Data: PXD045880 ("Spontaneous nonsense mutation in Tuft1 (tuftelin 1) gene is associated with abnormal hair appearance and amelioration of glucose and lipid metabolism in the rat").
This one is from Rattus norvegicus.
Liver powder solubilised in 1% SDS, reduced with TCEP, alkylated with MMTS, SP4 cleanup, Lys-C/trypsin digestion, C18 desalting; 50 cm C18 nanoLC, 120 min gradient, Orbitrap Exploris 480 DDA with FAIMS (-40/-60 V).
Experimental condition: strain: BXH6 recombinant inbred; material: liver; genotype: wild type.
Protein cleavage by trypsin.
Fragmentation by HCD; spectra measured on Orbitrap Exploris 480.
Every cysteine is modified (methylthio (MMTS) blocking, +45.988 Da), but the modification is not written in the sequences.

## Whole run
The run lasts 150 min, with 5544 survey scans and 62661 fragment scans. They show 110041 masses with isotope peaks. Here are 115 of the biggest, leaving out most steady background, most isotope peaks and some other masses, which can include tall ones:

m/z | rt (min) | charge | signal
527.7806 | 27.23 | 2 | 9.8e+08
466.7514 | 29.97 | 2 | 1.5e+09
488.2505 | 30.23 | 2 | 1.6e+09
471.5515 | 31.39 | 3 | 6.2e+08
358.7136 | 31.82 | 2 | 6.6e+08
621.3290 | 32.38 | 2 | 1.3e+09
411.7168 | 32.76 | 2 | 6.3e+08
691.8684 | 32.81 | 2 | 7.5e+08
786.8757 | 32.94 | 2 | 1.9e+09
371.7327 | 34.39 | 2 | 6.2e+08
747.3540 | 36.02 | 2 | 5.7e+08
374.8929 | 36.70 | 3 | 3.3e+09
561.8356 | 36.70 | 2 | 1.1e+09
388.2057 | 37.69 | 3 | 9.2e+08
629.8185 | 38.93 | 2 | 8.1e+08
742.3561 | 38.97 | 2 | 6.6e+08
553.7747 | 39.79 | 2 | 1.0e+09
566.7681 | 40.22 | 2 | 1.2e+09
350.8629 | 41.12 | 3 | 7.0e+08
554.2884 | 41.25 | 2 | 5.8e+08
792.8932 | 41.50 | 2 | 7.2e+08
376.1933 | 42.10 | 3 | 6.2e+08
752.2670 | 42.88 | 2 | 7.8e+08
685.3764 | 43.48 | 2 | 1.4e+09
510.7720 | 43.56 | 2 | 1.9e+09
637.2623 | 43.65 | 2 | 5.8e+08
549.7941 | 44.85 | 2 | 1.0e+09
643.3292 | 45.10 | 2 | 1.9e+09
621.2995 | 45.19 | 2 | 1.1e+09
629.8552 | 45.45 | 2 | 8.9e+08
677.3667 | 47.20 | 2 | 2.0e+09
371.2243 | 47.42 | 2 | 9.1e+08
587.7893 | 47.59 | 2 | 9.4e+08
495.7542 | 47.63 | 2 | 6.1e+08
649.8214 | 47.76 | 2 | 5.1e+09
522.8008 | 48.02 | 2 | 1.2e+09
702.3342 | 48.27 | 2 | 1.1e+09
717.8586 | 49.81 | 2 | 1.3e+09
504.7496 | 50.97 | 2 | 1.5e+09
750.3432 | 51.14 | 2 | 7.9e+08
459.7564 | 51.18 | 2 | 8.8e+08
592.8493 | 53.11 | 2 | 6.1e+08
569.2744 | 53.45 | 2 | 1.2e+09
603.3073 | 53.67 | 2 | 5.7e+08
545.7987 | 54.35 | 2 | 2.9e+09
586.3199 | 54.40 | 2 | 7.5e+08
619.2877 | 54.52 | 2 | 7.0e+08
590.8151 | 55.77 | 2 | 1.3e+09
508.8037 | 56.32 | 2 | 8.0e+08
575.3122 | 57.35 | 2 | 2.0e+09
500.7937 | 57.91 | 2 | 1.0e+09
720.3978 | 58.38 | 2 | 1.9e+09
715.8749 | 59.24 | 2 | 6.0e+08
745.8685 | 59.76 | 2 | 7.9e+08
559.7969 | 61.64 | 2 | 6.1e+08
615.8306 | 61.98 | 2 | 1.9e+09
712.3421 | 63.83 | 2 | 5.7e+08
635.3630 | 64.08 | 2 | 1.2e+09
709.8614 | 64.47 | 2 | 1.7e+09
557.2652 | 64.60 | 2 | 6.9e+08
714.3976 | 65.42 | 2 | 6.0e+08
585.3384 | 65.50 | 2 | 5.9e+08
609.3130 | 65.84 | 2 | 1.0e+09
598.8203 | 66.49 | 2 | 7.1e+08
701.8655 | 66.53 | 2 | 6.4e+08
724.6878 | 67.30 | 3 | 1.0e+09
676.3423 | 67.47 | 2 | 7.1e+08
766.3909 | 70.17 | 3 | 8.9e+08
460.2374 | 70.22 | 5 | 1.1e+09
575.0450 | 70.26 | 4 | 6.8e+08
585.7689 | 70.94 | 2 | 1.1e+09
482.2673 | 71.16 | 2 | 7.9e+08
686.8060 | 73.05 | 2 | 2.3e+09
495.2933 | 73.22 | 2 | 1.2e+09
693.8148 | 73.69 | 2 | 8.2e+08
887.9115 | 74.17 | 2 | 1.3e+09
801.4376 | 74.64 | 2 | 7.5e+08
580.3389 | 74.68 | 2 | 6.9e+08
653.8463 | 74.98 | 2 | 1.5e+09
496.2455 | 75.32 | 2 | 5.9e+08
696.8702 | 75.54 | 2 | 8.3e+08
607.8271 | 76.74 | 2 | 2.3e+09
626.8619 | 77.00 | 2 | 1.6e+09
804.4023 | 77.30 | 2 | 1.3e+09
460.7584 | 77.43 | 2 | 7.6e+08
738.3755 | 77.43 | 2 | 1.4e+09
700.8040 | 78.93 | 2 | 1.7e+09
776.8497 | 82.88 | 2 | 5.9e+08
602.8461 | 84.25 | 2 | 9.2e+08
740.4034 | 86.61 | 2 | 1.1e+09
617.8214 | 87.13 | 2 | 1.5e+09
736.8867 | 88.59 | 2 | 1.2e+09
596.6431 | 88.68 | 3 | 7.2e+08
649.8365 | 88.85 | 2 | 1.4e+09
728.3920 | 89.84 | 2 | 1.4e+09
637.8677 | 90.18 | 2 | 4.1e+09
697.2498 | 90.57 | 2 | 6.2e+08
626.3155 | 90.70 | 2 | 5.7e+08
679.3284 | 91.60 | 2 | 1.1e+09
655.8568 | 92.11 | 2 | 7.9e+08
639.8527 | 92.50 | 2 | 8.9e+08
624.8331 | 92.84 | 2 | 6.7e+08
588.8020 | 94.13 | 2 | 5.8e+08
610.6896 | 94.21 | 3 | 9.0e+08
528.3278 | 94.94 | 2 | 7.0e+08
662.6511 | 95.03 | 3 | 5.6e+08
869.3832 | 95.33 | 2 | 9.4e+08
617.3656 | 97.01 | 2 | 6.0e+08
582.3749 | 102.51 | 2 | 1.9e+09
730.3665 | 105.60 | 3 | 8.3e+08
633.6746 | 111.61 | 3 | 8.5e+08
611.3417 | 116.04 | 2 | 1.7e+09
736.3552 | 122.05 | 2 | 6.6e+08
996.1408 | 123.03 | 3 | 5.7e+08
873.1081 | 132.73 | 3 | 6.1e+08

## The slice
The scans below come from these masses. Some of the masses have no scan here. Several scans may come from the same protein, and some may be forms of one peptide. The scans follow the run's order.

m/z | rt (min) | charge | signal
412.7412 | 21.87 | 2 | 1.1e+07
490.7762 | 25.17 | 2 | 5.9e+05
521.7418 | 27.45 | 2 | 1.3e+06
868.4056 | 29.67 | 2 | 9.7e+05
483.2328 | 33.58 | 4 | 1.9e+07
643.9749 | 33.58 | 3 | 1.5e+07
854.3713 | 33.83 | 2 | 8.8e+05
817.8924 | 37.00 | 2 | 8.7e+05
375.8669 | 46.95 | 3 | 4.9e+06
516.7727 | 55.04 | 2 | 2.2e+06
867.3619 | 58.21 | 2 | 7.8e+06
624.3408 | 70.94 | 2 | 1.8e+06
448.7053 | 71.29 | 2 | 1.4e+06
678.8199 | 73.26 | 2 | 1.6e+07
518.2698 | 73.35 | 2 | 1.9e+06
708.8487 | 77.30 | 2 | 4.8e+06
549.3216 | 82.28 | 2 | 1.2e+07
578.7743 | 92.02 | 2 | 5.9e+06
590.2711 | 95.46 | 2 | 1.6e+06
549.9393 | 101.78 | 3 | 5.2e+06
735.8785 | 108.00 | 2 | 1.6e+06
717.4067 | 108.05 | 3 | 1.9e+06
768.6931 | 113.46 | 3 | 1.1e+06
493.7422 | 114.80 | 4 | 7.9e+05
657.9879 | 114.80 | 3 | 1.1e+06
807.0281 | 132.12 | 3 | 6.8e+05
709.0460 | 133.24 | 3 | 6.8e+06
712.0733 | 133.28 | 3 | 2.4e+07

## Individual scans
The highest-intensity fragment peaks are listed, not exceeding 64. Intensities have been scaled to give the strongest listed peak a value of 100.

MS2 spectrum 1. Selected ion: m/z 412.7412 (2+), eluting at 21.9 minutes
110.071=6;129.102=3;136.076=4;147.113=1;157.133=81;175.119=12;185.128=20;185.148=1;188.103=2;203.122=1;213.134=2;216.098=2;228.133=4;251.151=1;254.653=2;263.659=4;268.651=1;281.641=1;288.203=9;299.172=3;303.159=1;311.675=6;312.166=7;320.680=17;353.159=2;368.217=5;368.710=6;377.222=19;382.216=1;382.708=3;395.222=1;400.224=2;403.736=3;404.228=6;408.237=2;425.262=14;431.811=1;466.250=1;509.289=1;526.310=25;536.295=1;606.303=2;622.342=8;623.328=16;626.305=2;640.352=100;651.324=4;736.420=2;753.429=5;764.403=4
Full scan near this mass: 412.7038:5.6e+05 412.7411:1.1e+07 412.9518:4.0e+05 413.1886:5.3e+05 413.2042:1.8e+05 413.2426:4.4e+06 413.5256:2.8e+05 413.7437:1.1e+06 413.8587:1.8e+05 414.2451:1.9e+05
Fragment matches:
| m/z | ion |
|---|---|
| 175.119 | y1 +R |
| 288.203 | y2 +L |
| 425.262 | y3 +H |
| 526.310 | y4 +T |
| 263.659 | y4^2 |
| 640.352 | y5 +N |
| 320.680 | y5^2 |
| 753.429 | y6 +L |
| 377.222 | y6^2 |
| 185.128 | b2 +AL |
| 299.172 | b3 +N |
| 408.237 | y3-NH3 |
| 254.653 | y4-H2O^2 |
| 622.342 | y5-H2O |
| 623.328 | y5-NH3 |
| 311.675 | y5-H2O^2 |
| 312.166 | y5-NH3^2 |
| 368.217 | y6-H2O^2 |
| 368.710 | y6-NH3^2 |
| 157.133 | a2 |
| 403.736 | parent-H2O^2 |
| 404.228 | parent-NH3^2 |
| 188.103 | int NT-CO |
| 216.098 | int NT |
| 228.133 | int LN |
| 251.151 | int HL |
| 353.159 | int NTH |
| 110.071 | imm H |
Sequences that fit:
1. ALNTHLR 0.99

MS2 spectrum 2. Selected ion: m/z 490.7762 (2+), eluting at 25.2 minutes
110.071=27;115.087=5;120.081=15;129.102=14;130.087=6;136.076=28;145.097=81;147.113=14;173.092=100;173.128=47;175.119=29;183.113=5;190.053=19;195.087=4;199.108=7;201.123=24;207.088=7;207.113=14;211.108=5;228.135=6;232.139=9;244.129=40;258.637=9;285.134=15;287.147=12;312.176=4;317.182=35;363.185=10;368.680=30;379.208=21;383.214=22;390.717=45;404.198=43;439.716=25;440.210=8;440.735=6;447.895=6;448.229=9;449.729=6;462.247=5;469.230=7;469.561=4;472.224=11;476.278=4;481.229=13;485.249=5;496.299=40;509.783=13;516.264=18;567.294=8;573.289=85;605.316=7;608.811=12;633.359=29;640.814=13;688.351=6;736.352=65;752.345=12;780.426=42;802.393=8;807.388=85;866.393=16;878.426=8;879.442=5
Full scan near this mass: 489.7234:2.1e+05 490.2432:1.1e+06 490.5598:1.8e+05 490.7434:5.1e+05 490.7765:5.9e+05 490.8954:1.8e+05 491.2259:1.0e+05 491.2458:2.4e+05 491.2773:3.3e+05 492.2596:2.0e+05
Fragment matches:
| m/z | ion |
|---|---|
| 175.119 | y1 +R |
| 312.176 | y2 +H |
| 383.214 | y3 +A |
| 496.299 | y4 +L |
| 633.359 | y5 +H |
| 317.182 | y5^2 |
| 780.426 | y6 +F |
| 390.717 | y6^2 |
| 201.123 | b2 +TV |
| 485.249 | b4 +FH |
| 183.113 | b2-H2O |
| 173.128 | a2 |
| 110.071 | imm H |
| 120.081 | imm F |
Sequences that fit:
1. TVFHLAHR 0.99
Likely also present: TAAYGHFGR, 2+, precursor 490.24. Ions: b2 173.092, y2 232.139, b3 244.129, y3 379.208, y4 516.264, y5 573.289, y6 736.352, y7 807.388, y8 878.426

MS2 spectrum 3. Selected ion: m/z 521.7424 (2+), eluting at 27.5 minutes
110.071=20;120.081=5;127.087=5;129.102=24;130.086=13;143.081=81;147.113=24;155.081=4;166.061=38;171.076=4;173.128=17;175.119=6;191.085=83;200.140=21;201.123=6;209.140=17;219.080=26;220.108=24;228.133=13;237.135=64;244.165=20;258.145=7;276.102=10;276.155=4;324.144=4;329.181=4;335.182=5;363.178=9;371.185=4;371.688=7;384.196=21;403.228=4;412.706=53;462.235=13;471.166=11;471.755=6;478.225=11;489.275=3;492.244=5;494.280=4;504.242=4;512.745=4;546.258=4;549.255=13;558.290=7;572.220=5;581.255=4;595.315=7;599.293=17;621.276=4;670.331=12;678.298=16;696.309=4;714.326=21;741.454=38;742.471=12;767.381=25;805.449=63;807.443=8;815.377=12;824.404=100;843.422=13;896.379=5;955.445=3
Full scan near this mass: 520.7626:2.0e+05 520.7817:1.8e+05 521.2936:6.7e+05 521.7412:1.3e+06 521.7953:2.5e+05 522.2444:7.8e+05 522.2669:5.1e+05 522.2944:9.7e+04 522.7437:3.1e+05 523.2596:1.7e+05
Fragment matches:
| m/z | ion |
|---|---|
| 147.113 | y1 +K |
| 276.155 | y2 +E |
| 462.235 | y3 +W |
| 599.293 | y4 +H |
| 670.331 | y5 +A |
| 767.381 | y6 +P |
| 384.196 | y6^2 |
| 824.404 | y7 +G |
| 412.706 | y7^2 |
| 955.445 | y8 +M |
| 478.225 | y8^2 |
| 219.080 | b2 +SM |
| 276.102 | b3 +G |
| 581.255 | b6 +PAH |
| 896.379 | b8 +WE |
| 129.102 | y1-H2O |
| 130.086 | y1-NH3 |
| 258.145 | y2-H2O |
| 191.085 | a2 |
| 127.087 | int GP-CO |
| 155.081 | int GP |
| 324.144 | int HW |
| 363.178 | int GPAH |
| 621.276 | int PAHWE |
| 110.071 | imm H |
Sequences that fit:
1. SMGPAHWEK 0.99

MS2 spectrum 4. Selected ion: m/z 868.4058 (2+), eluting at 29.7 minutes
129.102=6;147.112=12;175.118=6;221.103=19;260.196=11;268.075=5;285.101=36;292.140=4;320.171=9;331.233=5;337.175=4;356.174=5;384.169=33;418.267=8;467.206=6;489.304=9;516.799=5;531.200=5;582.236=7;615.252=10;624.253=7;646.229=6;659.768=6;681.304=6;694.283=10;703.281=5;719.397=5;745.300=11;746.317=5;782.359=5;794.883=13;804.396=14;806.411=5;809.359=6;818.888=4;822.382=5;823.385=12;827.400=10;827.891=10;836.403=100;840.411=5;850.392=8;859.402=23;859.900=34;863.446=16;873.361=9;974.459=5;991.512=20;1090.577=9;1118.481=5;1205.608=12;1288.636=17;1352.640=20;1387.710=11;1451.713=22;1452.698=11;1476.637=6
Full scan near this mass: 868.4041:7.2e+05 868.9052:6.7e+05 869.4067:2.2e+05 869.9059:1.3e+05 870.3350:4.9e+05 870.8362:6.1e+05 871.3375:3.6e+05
Fragment matches:
| m/z | ion |
|---|---|
| 147.112 | y1 +K |
| 260.196 | y2 +I |
| 331.233 | y3 +A |
| 418.267 | y4 +S |
| 489.304 | y5 +A |
| 719.397 | y7 +TE |
| 806.411 | y8 +S |
| 863.446 | y9 +G |
| 991.512 | y10 +Q |
| 1090.577 | y11 +V |
| 1205.608 | y12 +D |
| 1352.640 | y13 +M[Oxidation] |
| 1451.713 | y14 +V |
| 794.883 | y15^2 +H |
| 285.101 | b2 +M[Oxidation]H |
| 384.169 | b3 +V |
| 531.200 | b4 +M[Oxidation] |
| 646.229 | b5 +D |
| 745.300 | b6 +V |
| 873.361 | b7 +Q |
| 1118.481 | b10 +GST |
| 624.253 | b11^2 +E |
| 659.768 | b12^2 +A |
| 703.281 | b13^2 +S |
| 1476.637 | b14 +A |
| 129.102 | y1-H2O |
| 1288.636 | y13-CH4SO |
| 1387.710 | y14-CH4SO |
| 221.103 | b2-CH4SO |
| 320.171 | b3-CH4SO |
| 467.206 | b4-CH4SO |
| 582.236 | b5-CH4SO |
| 681.304 | b6-CH4SO |
| 809.359 | b7-CH4SO |
| 615.252 | b11-H2O^2 |
| 694.283 | b13-H2O^2 |
| 356.174 | a3 |
| 836.403 | parent-CH4SO^2 |
| 859.402 | parent-H2O^2 |
| 859.900 | parent-NH3^2 |
Sequences that fit:
1. M[Oxidation]HVM[Oxidation]DVQGSTEASAIK 0.99

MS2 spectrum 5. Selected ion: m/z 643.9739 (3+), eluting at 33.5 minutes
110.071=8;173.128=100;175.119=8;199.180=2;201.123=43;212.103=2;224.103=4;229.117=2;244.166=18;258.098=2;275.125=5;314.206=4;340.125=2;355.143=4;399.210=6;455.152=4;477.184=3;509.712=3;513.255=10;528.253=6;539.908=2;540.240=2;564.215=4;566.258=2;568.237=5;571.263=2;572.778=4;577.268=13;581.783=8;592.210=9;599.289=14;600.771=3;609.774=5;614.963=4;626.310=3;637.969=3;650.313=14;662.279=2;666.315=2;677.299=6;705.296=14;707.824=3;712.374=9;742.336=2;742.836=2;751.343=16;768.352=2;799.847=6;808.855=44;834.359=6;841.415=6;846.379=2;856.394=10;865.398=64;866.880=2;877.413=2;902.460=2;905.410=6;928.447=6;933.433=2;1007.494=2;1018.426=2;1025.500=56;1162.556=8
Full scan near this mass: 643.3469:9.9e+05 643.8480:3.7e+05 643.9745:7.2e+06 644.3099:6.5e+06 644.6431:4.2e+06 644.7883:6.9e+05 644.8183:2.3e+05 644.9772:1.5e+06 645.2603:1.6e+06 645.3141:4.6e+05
Fragment matches:
| m/z | ion |
|---|---|
| 175.119 | y1 +R |
| 399.210 | y3 +SH |
| 528.253 | y4 +E |
| 599.289 | y5 +A |
| 712.374 | y6 +I |
| 841.415 | y7 +E |
| 928.447 | y8 +S |
| 1025.500 | y9 +P |
| 513.255 | y9^2 |
| 1162.556 | y10 +H |
| 581.783 | y10^2 |
| 650.313 | y11^2 +H |
| 707.824 | y12^2 +D |
| 751.343 | y13^2 +S |
| 808.855 | y14^2 +D |
| 865.398 | y15^2 +L |
| 577.268 | y15^3 |
| 614.963 | y16^3 +L |
| 201.123 | b2 +SL |
| 314.206 | b3 +L |
| 768.352 | b7 |
| 905.410 | b8 +H |
| 609.774 | b11^2 +PSE |
| 666.315 | b12^2 +I |
| 1007.494 | y9-H2O |
| 572.778 | y10-H2O^2 |
| 742.336 | y13-H2O^2 |
| 799.847 | y14-H2O^2 |
| 856.394 | y15-H2O^2 |
| 600.771 | b11-H2O^2 |
| 173.128 | a2 |
| 877.413 | a8 |
| 637.969 | parent-H2O^3 |
| 229.117 | int LD |
| 275.125 | int HH |
| 340.125 | int SDH |
| 455.152 | int DSDH |
| 477.184 | int SDHH |
| 110.071 | imm H |
| 742.836 | y13-H2O^2 iso1 |
Sequences that fit:
1. SLLDSDHHPSEIAESHR 0.99

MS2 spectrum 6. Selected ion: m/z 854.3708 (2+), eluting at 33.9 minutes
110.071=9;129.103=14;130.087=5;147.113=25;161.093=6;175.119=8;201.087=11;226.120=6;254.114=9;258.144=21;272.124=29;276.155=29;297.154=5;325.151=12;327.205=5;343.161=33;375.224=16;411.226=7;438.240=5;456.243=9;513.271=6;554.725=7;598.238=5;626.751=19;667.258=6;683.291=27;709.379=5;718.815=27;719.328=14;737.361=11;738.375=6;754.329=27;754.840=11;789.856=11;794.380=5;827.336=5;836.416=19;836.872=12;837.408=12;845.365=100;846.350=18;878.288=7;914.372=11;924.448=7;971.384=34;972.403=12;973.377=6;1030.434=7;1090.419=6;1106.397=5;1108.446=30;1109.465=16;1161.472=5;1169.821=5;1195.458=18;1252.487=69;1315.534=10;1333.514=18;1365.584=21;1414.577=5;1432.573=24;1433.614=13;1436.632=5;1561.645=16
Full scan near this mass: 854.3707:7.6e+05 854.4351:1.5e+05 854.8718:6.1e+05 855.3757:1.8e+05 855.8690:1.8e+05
Fragment matches:
| m/z | ion |
|---|---|
| 147.113 | y1 +K |
| 276.155 | y2 +E |
| 375.224 | y3 +V |
| 827.336 | y7 |
| 914.372 | y8 +S |
| 971.384 | y9 +G |
| 1108.446 | y10 +H |
| 554.725 | y10^2 |
| 1195.458 | y11 +S |
| 598.238 | y11^2 |
| 1252.487 | y12 +G |
| 626.751 | y12^2 |
| 1365.584 | y13 +L |
| 683.291 | y13^2 |
| 1436.632 | y14 +A |
| 718.815 | y14^2 |
| 754.329 | y15^2 +A |
| 789.856 | y16^2 +A |
| 201.087 | b2 +EA |
| 272.124 | b3 +A |
| 343.161 | b4 +A |
| 456.243 | b5 +L |
| 513.271 | b6 +G |
| 737.361 | b8 +SH |
| 794.380 | b9 +G |
| 1333.514 | b14 |
| 667.258 | b14^2 |
| 1432.573 | b15 +V |
| 1561.645 | b16 +E |
| 129.103 | y1-H2O |
| 130.087 | y1-NH3 |
| 258.144 | y2-H2O |
| 1090.419 | y10-H2O |
| 254.114 | b3-H2O |
| 325.151 | b4-H2O |
| 438.240 | b5-H2O |
| 1414.577 | b15-H2O |
| 845.365 | parent-H2O^2 |
| 327.205 | int AAAL |
| 110.071 | imm H |
Sequences that fit:
1. EAAALGSHGSCSSEVEK 0.99

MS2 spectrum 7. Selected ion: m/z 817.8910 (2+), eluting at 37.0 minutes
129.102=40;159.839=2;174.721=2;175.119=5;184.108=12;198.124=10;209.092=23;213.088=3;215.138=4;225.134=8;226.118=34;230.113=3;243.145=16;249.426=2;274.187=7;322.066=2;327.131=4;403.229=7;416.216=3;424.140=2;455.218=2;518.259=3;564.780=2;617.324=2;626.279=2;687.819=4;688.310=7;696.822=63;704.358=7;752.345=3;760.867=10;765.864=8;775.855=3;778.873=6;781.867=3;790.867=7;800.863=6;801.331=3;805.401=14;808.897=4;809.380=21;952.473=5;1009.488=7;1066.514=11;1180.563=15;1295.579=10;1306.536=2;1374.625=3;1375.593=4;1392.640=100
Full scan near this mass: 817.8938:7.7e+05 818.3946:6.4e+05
Fragment matches:
| m/z | ion |
|---|---|
| 175.119 | y1 +R |
| 274.187 | y2 +V |
| 403.229 | y3 +E |
| 518.259 | y4 +D |
| 617.324 | y5 +V |
| 704.358 | y6 +S |
| 805.401 | y7 +T |
| 952.473 | y8 +F |
| 1009.488 | y9 +G |
| 1066.514 | y10 +G |
| 1180.563 | y11 +N |
| 1295.579 | y12 +D |
| 1392.640 | y13 +P |
| 696.822 | y13^2 |
| 760.867 | y14^2 +K |
| 243.145 | b2 +NK |
| 455.218 | b4 +PD |
| 626.279 | b6 +NG |
| 1374.625 | y13-H2O |
| 1375.593 | y13-NH3 |
| 687.819 | y13-H2O^2 |
| 688.310 | y13-NH3^2 |
| 752.345 | y14-NH3^2 |
| 225.134 | b2-H2O |
| 226.118 | b2-NH3 |
| 808.897 | parent-H2O^2 |
| 809.380 | parent-NH3^2 |
| 213.088 | int PD |
| 327.131 | int PDN |
Sequences that fit:
1. NKPDNGGFTSVDEVR 0.99

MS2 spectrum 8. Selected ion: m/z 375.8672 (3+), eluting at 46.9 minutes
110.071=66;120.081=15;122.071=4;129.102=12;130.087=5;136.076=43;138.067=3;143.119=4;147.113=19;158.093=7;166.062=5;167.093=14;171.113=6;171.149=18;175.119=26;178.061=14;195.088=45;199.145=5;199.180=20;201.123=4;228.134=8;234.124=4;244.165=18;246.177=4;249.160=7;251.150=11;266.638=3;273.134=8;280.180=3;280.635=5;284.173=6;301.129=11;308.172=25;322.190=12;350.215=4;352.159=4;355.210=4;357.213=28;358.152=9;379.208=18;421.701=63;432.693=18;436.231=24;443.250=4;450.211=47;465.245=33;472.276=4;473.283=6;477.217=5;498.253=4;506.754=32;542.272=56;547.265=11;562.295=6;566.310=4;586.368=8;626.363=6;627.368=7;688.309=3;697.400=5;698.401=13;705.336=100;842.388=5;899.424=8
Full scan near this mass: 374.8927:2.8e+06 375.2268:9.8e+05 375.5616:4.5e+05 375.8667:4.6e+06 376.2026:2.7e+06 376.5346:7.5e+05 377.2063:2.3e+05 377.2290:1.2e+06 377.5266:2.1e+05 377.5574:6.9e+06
Fragment matches:
| m/z | ion |
|---|---|
| 175.119 | y1 +R |
| 322.190 | y2 +F |
| 379.208 | y3 +G |
| 542.272 | y4 +Y |
| 705.336 | y5 +Y |
| 842.388 | y6 +H |
| 421.701 | y6^2 |
| 899.424 | y7 +G |
| 450.211 | y7^2 |
| 506.754 | y8^2 +L |
| 158.093 | y1-NH3 |
| 688.309 | y5-NH3 |
| 566.310 | b5-H2O |
| 199.180 | a2 |
| 143.119 | int LG-CO |
| 167.093 | int GH-CO |
| 171.113 | int LG |
| 195.088 | int GH |
| 273.134 | int HY-CO |
| 301.129 | int HY |
| 308.172 | int LGH |
| 358.152 | int GHY |
| 110.071 | imm H |
| 120.081 | imm F |
| 136.076 | imm Y |
Sequences that fit:
1. ILGHYYGFR 0.99

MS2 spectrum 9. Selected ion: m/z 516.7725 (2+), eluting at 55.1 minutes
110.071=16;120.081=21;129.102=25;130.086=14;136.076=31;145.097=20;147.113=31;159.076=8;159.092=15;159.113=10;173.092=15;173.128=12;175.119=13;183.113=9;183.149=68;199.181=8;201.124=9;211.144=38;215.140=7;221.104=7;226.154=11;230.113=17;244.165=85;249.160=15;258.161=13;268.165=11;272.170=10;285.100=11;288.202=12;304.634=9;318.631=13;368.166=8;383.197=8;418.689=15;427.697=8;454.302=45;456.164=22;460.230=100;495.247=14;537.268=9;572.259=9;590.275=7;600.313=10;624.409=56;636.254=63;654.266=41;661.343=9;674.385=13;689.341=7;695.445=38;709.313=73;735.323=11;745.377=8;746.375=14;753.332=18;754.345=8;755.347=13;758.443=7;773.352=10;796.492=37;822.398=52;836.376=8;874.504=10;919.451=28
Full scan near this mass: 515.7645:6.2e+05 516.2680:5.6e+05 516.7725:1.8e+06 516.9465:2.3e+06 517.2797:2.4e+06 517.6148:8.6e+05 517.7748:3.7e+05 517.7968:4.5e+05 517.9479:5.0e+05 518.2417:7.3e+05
Fragment matches:
| m/z | ion |
|---|---|
| 147.113 | y1 +K |
| 537.268 | y4 +QFD |
| 709.313 | y6 +GD |
| 822.398 | y7 +I |
| 919.451 | y8 +P |
| 460.230 | y8^2 |
| 211.144 | b2 +LP |
| 129.102 | y1-H2O |
| 130.086 | y1-NH3 |
| 183.149 | a2 |
| 268.165 | int PIG |
| 120.081 | imm F |
Sequences that fit:
1. LPIGDQFDK 0.99
Likely also present: M[Oxidation]HGGGPTVTAGLPLPK, 3+, precursor 516.95. Ions: y2 244.165, b2 285.100, y4 454.302, b5 456.164, y6 624.409, b7 654.266, y7 695.445, b8 753.332, y8 796.492

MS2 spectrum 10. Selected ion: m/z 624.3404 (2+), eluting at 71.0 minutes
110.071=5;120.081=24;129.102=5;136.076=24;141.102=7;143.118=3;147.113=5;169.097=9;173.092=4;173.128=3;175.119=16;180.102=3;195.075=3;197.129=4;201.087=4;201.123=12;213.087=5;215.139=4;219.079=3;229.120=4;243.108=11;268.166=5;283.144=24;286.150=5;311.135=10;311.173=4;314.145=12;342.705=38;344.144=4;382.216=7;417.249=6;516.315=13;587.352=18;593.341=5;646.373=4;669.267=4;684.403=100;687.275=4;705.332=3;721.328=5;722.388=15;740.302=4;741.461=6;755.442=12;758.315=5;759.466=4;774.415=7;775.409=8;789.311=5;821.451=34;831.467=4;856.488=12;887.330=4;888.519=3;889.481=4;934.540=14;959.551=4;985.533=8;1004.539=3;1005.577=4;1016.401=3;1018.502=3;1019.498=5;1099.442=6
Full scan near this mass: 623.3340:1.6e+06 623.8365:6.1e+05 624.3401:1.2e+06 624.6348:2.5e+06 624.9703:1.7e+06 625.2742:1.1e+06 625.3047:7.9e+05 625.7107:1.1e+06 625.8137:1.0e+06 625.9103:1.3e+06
Fragment matches:
| m/z | ion |
|---|---|
| 175.119 | y1 +R |
| 593.341 | y5 |
| 722.388 | y6 +E |
| 821.451 | y7 +V |
| 934.540 | y8 +I |
| 1005.577 | y9 +A |
| 243.108 | b3 +AGN |
| 314.145 | b4 +A |
| 286.150 | a4 |
| 120.081 | imm F |
Sequences that fit:
1. AGNAIVEFATVR 0.99
Likely also present: YFAGTM[Oxidation]AEETAPAVLER, 3+, precursor 624.63. Ions: y3 417.249, y4 516.315, y5 587.352, y6 684.403, y7 755.442, b7 758.315, y8 856.488, y9 985.533, b9 1016.401

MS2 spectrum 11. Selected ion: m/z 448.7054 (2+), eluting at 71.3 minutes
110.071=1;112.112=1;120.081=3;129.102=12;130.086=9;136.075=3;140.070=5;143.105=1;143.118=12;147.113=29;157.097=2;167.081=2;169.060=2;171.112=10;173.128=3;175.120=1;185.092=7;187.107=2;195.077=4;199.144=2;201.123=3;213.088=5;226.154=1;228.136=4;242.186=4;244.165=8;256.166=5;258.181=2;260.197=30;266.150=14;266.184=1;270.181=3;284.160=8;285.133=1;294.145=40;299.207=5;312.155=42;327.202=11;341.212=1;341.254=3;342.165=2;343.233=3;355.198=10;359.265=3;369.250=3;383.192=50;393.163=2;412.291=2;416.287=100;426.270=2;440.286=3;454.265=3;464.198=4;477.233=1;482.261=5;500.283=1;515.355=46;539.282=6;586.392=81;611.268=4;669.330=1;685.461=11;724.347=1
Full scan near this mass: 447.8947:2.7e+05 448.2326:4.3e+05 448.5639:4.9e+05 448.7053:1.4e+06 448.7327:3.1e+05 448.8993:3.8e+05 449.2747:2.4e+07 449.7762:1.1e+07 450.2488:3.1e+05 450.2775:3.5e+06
Fragment matches:
| m/z | ion |
|---|---|
| 147.113 | y1 +K |
| 244.165 | y2 +P |
| 393.163 | y3 +C |
| 464.198 | y4 +A |
| 611.268 | y5 +F |
| 724.347 | y6 +L |
| 129.102 | y1-H2O |
| 130.086 | y1-NH3 |
| 226.154 | y2-H2O |
| 120.081 | imm F |
Sequences that fit:
1. GDLFACPK 0.90

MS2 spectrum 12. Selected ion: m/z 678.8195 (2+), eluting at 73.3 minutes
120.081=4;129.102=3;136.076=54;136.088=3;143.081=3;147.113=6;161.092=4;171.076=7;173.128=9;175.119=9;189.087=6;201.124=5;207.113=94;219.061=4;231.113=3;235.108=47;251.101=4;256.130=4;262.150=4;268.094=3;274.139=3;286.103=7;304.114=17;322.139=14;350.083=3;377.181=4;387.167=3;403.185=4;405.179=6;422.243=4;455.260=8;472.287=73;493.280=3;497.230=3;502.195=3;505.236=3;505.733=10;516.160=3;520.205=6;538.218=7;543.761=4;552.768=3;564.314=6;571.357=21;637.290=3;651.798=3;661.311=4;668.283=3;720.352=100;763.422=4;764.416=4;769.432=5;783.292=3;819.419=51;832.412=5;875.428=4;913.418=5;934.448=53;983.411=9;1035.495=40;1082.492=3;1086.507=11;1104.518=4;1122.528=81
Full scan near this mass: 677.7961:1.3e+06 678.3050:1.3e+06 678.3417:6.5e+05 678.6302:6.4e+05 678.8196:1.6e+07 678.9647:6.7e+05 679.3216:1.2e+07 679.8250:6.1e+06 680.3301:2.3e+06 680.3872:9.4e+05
Fragment matches:
| m/z | ion |
|---|---|
| 175.119 | y1 +R |
| 262.150 | y2 +S |
| 472.287 | y4 +PI |
| 571.357 | y5 +V |
| 720.352 | y6 +C |
| 819.419 | y7 +V |
| 934.448 | y8 +D |
| 1035.495 | y9 +T |
| 1122.528 | y10 +S |
| 235.108 | b2 +AY |
| 322.139 | b3 +S |
| 538.218 | b5 +TD |
| 455.260 | y4-NH3 |
| 1104.518 | y10-H2O |
| 552.768 | y10-H2O^2 |
| 405.179 | b4-H2O |
| 520.205 | b5-H2O |
| 207.113 | a2 |
| 161.092 | int ST-CO |
| 171.076 | int ST-H2O |
| 173.128 | int IS-CO |
| 189.087 | int ST |
| 201.124 | int IS |
| 251.101 | int YS |
| 286.103 | int STD-H2O |
| 304.114 | int STD |
| 403.185 | int STDV |
| 136.076 | imm Y |
Sequences that fit:
1. AYSTDVCVPISR 0.99

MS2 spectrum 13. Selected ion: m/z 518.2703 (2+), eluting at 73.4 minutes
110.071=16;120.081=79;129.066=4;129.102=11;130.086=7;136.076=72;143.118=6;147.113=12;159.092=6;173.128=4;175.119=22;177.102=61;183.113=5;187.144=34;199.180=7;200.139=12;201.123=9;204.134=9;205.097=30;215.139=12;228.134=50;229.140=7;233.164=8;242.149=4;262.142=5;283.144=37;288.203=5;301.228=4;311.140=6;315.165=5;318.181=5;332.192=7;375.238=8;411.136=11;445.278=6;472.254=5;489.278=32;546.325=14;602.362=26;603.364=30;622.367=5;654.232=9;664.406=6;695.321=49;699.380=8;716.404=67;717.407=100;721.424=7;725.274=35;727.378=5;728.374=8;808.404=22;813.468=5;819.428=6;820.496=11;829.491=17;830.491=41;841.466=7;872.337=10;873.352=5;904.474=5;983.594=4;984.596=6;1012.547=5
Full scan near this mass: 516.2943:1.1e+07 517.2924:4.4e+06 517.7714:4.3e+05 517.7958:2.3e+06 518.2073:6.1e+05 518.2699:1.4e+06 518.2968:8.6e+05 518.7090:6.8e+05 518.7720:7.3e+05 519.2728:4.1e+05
Fragment matches:
| m/z | ion |
|---|---|
| 147.113 | y1 +K |
| 204.134 | y2 +G |
| 332.192 | y3 +Q |
| 445.278 | y4 +L |
| 546.325 | y5 +T |
| 695.321 | y6 +C |
| 808.404 | y7 +L |
| 228.134 | b3 +GGL |
| 129.102 | y1-H2O |
| 130.086 | y1-NH3 |
| 315.165 | y3-NH3 |
| 200.139 | a3 |
Sequences that fit:
1. GGLLCTLQGK 0.99
Likely also present: YFAGWCDK, 2+, precursor 518.21. Ions: y2 262.142, b2 311.140, y3 411.136, y5 654.232, y6 725.274, y7 872.337

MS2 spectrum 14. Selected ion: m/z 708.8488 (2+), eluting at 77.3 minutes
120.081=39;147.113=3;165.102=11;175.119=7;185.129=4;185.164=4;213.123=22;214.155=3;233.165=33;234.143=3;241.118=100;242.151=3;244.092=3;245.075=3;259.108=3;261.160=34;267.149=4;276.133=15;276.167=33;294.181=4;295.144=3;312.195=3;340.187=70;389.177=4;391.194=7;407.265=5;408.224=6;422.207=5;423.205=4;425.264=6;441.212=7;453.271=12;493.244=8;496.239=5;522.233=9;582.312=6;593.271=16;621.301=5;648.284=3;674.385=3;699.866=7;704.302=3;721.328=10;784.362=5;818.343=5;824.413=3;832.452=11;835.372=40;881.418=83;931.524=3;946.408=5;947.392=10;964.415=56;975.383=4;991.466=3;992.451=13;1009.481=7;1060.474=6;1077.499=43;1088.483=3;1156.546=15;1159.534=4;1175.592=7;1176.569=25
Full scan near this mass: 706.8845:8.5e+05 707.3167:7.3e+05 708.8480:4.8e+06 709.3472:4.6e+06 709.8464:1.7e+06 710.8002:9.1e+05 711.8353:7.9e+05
Fragment matches:
| m/z | ion |
|---|---|
| 147.113 | y1 +K |
| 234.143 | y2 +S |
| 422.207 | y4 +GM |
| 493.244 | y5 +A |
| 621.301 | y6 +Q |
| 784.362 | y7 +Y |
| 881.418 | y8 +P |
| 441.212 | y8^2 |
| 1009.481 | y9 +Q |
| 1156.546 | y10 +F |
| 261.160 | b2 +LF |
| 408.224 | b3 +F |
| 991.466 | y9-H2O |
| 992.451 | y9-NH3 |
| 496.239 | y9-H2O^2 |
| 233.165 | a2 |
| 423.205 | int FFQ |
| 648.284 | int PYQAGM |
| 120.081 | imm F |
Sequences that fit:
1. LFFQPYQAGMSK 0.90
Likely also present: QLDEVSASIDALR, 2+, precursor 708.87. Ions: y1 175.119, b2 242.151, y6 674.385, y8 832.452, y9 931.524, y11 1175.592

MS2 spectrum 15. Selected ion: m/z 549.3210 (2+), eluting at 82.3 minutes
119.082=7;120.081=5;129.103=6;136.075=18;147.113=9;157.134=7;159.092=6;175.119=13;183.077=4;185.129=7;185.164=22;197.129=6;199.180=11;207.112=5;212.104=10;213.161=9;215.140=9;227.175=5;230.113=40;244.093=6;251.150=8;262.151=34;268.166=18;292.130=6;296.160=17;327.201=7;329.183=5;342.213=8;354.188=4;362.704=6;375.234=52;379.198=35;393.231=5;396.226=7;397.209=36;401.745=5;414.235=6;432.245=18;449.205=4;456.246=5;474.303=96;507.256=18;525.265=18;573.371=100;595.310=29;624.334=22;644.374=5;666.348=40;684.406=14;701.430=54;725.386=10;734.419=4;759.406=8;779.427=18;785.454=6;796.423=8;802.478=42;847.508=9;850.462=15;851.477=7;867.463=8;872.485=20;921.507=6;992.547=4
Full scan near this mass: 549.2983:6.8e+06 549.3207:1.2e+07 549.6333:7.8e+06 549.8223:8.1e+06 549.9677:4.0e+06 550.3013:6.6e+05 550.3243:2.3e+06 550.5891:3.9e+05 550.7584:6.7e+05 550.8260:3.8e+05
Fragment matches:
| m/z | ion |
|---|---|
| 175.119 | y1 +R |
| 262.151 | y2 +S |
| 375.234 | y3 +I |
| 474.303 | y4 +V |
| 573.371 | y5 +V |
| 701.430 | y6 +Q |
| 802.478 | y7 +T |
| 401.745 | y7^2 |
| 183.077 | b2 +[Gln->pyro-Glu]-QA |
| 296.160 | b3 +I |
| 397.209 | b4 +T |
| 525.265 | b5 +Q |
| 624.334 | b6 +V |
| 684.406 | y6-NH3 |
| 342.213 | y6-H2O^2 |
| 785.454 | y7-NH3 |
| 393.231 | y7-NH3^2 |
| 379.198 | b4-H2O |
| 507.256 | b5-H2O |
| 268.166 | a3 |
| 157.134 | int AI-CO |
| 185.129 | int AI |
| 185.164 | int VI-CO |
| 197.129 | int IT-H2O |
| 212.104 | int TQ-H2O |
| 213.161 | int VI |
| 215.140 | int IT |
| 230.113 | int TQ |
| 327.201 | int QVV |
| 329.183 | int TQV |
| 414.235 | int AITQ |
Sequences that fit:
1. [Gln->pyro-Glu]-QAITQVVISR 0.99

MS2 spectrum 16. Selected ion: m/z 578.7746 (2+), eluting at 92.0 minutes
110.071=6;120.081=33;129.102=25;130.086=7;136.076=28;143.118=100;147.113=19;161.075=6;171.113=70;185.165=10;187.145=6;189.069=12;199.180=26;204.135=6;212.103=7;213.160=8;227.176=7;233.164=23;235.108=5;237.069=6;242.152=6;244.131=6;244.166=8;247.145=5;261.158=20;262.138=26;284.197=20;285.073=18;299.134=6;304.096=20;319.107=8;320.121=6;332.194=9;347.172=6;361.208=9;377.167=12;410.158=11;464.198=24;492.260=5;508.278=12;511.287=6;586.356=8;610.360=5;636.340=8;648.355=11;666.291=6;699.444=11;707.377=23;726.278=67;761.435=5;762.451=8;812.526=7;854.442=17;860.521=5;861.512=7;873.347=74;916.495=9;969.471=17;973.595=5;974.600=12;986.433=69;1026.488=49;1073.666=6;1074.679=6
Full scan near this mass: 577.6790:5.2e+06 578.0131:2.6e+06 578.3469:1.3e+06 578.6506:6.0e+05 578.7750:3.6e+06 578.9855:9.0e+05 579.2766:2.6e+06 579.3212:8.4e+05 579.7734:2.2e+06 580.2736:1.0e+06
Fragment matches:
| m/z | ion |
|---|---|
| 147.113 | y1 +K |
| 262.138 | y2 +D |
| 377.167 | y3 +D |
| 464.198 | y4 +S |
| 726.278 | y6 +CL |
| 873.347 | y7 +F |
| 986.433 | y8 +L |
| 171.113 | b2 +AV |
| 284.197 | b3 +L |
| 129.102 | y1-H2O |
| 130.086 | y1-NH3 |
| 244.131 | y2-H2O |
| 143.118 | a2 |
| 185.165 | int VL-CO |
| 213.160 | int VL |
| 233.164 | int LF-CO |
| 261.158 | int LF |
| 410.158 | int LFC |
| 120.081 | imm F |
Sequences that fit:
1. AVLFCLSDDK 0.99

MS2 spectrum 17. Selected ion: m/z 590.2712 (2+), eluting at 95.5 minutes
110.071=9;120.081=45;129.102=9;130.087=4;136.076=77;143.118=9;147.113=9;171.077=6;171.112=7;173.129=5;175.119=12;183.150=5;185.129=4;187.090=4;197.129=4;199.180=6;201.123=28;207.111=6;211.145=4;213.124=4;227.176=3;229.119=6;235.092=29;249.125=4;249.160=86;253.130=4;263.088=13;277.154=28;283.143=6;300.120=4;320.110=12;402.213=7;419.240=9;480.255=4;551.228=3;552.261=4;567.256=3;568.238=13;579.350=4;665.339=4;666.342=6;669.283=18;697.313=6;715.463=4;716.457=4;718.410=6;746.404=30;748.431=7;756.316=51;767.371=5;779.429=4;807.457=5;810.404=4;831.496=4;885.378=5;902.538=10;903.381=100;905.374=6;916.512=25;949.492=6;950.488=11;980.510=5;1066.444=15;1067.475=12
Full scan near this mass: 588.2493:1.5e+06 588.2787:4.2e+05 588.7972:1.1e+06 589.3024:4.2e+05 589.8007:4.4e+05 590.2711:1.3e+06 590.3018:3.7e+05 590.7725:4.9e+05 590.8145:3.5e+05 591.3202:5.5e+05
Fragment matches:
| m/z | ion |
|---|---|
| 175.119 | y1 +R |
| 419.240 | y3 +PF |
| 568.238 | y4 +C |
| 669.283 | y5 +T |
| 756.316 | y6 +S |
| 903.381 | y7 +F |
| 1066.444 | y8 +Y |
| 277.154 | b2 +LY |
| 402.213 | y3-NH3 |
| 885.378 | y7-H2O |
| 249.160 | a2 |
| 120.081 | imm F |
| 136.076 | imm Y |
Sequences that fit:
1. LYFSTCPFR 0.99

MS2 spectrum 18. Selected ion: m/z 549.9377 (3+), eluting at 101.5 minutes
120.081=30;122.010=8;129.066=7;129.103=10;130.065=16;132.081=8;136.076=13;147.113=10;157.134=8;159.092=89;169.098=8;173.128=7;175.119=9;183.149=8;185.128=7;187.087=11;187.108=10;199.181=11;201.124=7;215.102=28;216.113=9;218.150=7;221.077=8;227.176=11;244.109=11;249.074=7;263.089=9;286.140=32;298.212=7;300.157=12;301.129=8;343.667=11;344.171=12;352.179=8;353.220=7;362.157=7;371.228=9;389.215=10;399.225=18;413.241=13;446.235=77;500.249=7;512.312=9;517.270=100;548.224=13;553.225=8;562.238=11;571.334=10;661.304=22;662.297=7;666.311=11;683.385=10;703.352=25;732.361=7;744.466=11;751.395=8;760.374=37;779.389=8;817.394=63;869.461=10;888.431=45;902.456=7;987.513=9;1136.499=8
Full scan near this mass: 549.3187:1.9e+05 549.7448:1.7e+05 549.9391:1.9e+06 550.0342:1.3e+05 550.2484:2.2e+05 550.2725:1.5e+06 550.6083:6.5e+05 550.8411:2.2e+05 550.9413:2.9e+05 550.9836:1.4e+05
Fragment matches:
| m/z | ion |
|---|---|
| 147.113 | y1 +K |
| 218.150 | y2 +A |
| 389.215 | y4 +GN |
| 446.235 | y5 +G |
| 517.270 | y6 +A |
| 703.352 | y7 +W |
| 352.179 | y7^2 |
| 817.394 | y9 +GG |
| 1136.499 | y12 +CVA |
| 215.102 | b2 +VD |
| 286.140 | b3 +A |
| 399.225 | b4 +I |
| 512.312 | b5 +L |
| 661.304 | b6 +C |
| 760.374 | b7 +V |
| 888.431 | b9 +AG |
| 129.103 | y1-H2O |
| 201.124 | y2-NH3 |
| 500.249 | y6-NH3 |
| 343.667 | y7-NH3^2 |
| 187.108 | a2 |
| 371.228 | a4 |
| 129.066 | int AG |
| 157.134 | int AI-CO |
| 185.128 | int AI |
| 199.181 | int IL-CO |
| 216.113 | int GW-CO |
| 221.077 | int CV-CO |
| 227.176 | int IL |
| 244.109 | int GW |
| 249.074 | int CV |
| 263.089 | int LC |
| 298.212 | int AIL |
| 300.157 | int DAI |
| 301.129 | int GGW |
| 362.157 | int LCV |
| 413.241 | int DAIL |
| 159.092 | imm W |
Sequences that fit:
1. VDAILCVAGGWAGGNAK 0.99

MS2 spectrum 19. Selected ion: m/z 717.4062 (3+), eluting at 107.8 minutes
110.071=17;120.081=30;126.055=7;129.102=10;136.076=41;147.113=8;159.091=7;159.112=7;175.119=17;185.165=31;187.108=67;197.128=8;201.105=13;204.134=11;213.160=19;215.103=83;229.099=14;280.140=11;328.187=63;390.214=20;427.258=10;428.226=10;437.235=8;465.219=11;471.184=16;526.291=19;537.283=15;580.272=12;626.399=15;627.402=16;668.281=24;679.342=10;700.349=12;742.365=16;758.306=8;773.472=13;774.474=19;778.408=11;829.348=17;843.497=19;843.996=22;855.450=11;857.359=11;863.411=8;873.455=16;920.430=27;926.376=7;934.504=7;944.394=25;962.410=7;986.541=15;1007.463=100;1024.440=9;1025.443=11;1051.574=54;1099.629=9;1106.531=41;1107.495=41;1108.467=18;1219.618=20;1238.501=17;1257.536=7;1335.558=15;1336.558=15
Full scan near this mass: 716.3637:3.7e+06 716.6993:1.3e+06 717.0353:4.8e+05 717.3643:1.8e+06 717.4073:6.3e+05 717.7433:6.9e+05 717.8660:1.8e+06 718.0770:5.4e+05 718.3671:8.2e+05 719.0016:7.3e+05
Fragment matches:
| m/z | ion |
|---|---|
| 175.119 | y1 +R |
| 742.365 | y6 |
| 855.450 | y7 +I |
| 428.226 | y7^2 |
| 1051.574 | y9 +PV |
| 526.291 | y9^2 |
| 843.497 | y15^2 |
| 280.140 | b3 +AAH |
| 465.219 | b5 +AN |
| 873.455 | b9 |
| 437.235 | b9^2 |
| 986.541 | b10 +L |
| 1099.629 | b11 +L |
| 110.071 | imm H |
| 843.996 | y15^2 iso1 |
Sequences that fit:
1. AAHANPPTLLLPVIHMLEGR 0.90
Likely also present: DVLVSGYYFWGK, 2+, precursor 717.36. Ions: y1 147.113, y2 204.134, b2 215.103, b3 328.187, y3 390.214, b4 427.258, y4 537.283, y5 700.349, y6 863.411, y7 920.430, y8 1007.463, y9 1106.531, y10 1219.618

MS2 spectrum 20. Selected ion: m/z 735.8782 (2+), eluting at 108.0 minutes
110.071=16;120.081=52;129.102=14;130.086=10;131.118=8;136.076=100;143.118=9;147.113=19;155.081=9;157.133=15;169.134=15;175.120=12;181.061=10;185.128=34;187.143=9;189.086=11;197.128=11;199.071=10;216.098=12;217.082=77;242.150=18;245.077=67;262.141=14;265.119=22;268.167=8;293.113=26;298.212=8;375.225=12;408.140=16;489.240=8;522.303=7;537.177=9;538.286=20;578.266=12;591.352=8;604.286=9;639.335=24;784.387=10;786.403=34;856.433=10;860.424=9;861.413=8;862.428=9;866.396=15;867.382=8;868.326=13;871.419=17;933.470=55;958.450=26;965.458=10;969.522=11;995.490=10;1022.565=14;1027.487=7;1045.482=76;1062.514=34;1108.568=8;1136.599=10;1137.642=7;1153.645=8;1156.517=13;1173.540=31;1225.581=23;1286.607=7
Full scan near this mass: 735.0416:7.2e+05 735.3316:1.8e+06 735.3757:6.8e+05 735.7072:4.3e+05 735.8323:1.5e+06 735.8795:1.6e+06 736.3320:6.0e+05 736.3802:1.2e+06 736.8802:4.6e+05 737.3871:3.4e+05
Fragment matches:
| m/z | ion |
|---|---|
| 175.120 | y1 +R |
| 522.303 | y4 +SLF |
| 784.387 | y6 +CL |
| 871.419 | y7 +S |
| 958.450 | y8 +S |
| 1045.482 | y9 +S |
| 1173.540 | y10 +Q |
| 185.128 | b2 +LA |
| 298.212 | b3 +L |
| 1156.517 | y10-NH3 |
| 578.266 | y10-H2O^2 |
| 157.133 | a2 |
| 120.081 | imm F |
Sequences that fit:
1. LALQSSSCLSLFR 0.99

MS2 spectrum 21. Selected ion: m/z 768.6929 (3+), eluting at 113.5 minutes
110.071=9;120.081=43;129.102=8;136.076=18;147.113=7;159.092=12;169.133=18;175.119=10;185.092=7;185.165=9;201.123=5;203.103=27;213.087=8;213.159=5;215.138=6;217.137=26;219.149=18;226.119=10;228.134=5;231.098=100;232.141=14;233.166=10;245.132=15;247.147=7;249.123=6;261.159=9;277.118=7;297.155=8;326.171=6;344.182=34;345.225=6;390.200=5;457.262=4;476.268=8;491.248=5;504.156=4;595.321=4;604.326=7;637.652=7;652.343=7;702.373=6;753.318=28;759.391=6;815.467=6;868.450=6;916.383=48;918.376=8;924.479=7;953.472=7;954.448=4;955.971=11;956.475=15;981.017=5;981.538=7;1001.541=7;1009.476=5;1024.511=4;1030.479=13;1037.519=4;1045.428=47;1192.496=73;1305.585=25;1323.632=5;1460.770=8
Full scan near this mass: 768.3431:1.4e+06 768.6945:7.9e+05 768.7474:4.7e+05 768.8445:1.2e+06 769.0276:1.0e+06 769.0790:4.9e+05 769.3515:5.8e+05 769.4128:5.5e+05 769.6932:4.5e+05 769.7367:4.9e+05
Fragment matches:
| m/z | ion |
|---|---|
| 953.472 | y8 |
| 955.971 | y16^2 |
| 637.652 | y16^3 |
| 1030.479 | y17^2 +C |
| 245.132 | b2 +LM |
| 217.137 | a2 |
| 136.076 | imm Y |
| 956.475 | y16^2 iso1 |
Sequences that fit:
1. LMCPQEIVDYIADKKDVYD 0.60

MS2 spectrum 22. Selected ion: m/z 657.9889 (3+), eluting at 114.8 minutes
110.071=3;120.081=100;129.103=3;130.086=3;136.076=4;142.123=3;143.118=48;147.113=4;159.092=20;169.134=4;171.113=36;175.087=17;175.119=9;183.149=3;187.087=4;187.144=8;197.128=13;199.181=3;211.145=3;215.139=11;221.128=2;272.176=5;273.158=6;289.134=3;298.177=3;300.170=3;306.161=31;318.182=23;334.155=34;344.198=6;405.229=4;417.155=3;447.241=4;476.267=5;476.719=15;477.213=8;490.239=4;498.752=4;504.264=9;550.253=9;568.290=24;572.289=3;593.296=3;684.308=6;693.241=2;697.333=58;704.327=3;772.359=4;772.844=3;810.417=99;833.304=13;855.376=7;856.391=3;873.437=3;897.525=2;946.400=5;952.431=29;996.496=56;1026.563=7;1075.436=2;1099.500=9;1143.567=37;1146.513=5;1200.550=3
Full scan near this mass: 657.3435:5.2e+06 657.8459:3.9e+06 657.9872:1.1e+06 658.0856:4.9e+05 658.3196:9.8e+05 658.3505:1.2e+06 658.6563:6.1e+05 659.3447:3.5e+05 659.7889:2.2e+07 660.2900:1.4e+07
Fragment matches:
| m/z | ion |
|---|---|
| 175.119 | y1 +R |
| 684.308 | y5 |
| 833.304 | y6 +C |
| 417.155 | y6^2 |
| 946.400 | y7 +I |
| 1075.436 | y8 +E |
| 897.525 | b8 |
| 1026.563 | b9 +E |
| 298.177 | b3-H2O |
| 110.071 | imm H |
| 120.081 | imm F |
Sequences that fit:
1. TTLLHFLAEICDEQHR 0.90

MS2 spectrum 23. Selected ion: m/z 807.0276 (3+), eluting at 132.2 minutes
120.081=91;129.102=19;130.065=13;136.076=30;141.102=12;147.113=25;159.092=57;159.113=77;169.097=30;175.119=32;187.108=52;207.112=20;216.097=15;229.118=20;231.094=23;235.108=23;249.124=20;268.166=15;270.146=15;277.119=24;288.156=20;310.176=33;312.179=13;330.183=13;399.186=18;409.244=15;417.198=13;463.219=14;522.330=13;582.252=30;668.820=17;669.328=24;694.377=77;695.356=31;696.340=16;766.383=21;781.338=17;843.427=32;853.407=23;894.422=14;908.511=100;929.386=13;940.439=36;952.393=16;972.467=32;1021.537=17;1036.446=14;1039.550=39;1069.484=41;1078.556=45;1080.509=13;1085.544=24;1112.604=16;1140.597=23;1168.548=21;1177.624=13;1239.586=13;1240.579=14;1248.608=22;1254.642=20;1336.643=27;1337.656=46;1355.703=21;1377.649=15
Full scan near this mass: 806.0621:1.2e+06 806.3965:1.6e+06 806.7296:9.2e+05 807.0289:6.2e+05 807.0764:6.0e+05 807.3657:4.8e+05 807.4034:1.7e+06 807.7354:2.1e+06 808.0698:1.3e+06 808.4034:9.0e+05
Fragment matches:
| m/z | ion |
|---|---|
| 175.119 | y1 +R |
| 312.179 | y2 +H |
| 843.427 | y7 |
| 972.467 | y8 +E |
| 1085.544 | y9 +L |
| 1248.608 | y10 +Y |
| 1377.649 | y11 +E |
| 929.386 | y15^2 |
| 1036.446 | y17^2 +DV |
| 235.108 | b2 +FS |
| 463.219 | b4 +LD |
| 330.183 | b3-H2O |
| 207.112 | a2 |
| 120.081 | imm F |
| 136.076 | imm Y |
Sequences that fit:
1. FSLDVCEAMEYLEGNNFVHR 0.99

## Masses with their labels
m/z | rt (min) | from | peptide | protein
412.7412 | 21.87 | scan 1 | ALNTHLR | Ldhd
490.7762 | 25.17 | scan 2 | TVFHLAHR | Gbf1
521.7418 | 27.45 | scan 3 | SMGPAHWEK | Fam98a
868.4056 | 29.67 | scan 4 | M[Oxidation]HVM[Oxidation]DVQGSTEASAIK | Pdia4
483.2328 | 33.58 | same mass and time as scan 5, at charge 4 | SLLDSDHHPSEIAESHR | Hal
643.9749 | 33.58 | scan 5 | SLLDSDHHPSEIAESHR | Hal
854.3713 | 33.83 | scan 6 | EAAALGSHGSCSSEVEK | Atp6v1g1
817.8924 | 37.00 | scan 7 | NKPDNGGFTSVDEVR | Hal
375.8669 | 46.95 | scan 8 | ILGHYYGFR | Slc25a42
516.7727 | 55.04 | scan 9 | LPIGDQFDK | Ndufaf4
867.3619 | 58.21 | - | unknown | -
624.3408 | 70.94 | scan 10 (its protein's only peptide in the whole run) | AGNAIVEFATVR | Dnajc17 (rests on one peptide)
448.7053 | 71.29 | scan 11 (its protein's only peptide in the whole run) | GDLFACPK | Similar to chromosome 6 open reading frame 130; hypothetical 9.7 kDa protein dJ34B21.3 (Predicted), isoform CRA_b (A6JIE6) (rests on one peptide)
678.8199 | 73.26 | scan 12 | AYSTDVCVPISR | Ldhd
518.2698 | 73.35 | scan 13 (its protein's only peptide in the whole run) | GGLLCTLQGK | Gpaa1 (rests on one peptide)
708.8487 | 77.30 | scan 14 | LFFQPYQAGMSK | Uba5
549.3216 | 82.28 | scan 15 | [Gln->pyro-Glu]-QAITQVVISR | Sfxn1
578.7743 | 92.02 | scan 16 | AVLFCLSDDK | Cfl2
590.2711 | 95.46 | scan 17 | LYFSTCPFR | Nup155
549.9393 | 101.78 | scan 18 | VDAILCVAGGWAGGNAK | Qdpr
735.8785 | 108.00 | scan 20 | LALQSSSCLSLFR | Nckap1
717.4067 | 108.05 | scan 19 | AAHANPPTLLLPVIHMLEGR | Mogs
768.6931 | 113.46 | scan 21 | LMCPQEIVDYIADKKDVYD (uncertain) | Ndufab1, if the peptide is right
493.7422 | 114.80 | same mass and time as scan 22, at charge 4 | TTLLHFLAEICDEQHR | Diaph2
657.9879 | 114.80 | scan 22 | TTLLHFLAEICDEQHR | Diaph2
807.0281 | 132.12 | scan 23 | FSLDVCEAMEYLEGNNFVHR | Csk
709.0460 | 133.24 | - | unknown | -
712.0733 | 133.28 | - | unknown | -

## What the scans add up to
- Scans 1 and 12: 2 peptides of D-lactate dehydrogenase (cytochrome) (Ldhd, A0ABK0LS46). These scans cover residues 158-164 and 379-390 of its 500 residues.
- Scans 5 and 7: 2 peptides of Histidine ammonia-lyase (Hal, P21213). These scans cover residues 38-52 and 370-386 of its 657 residues.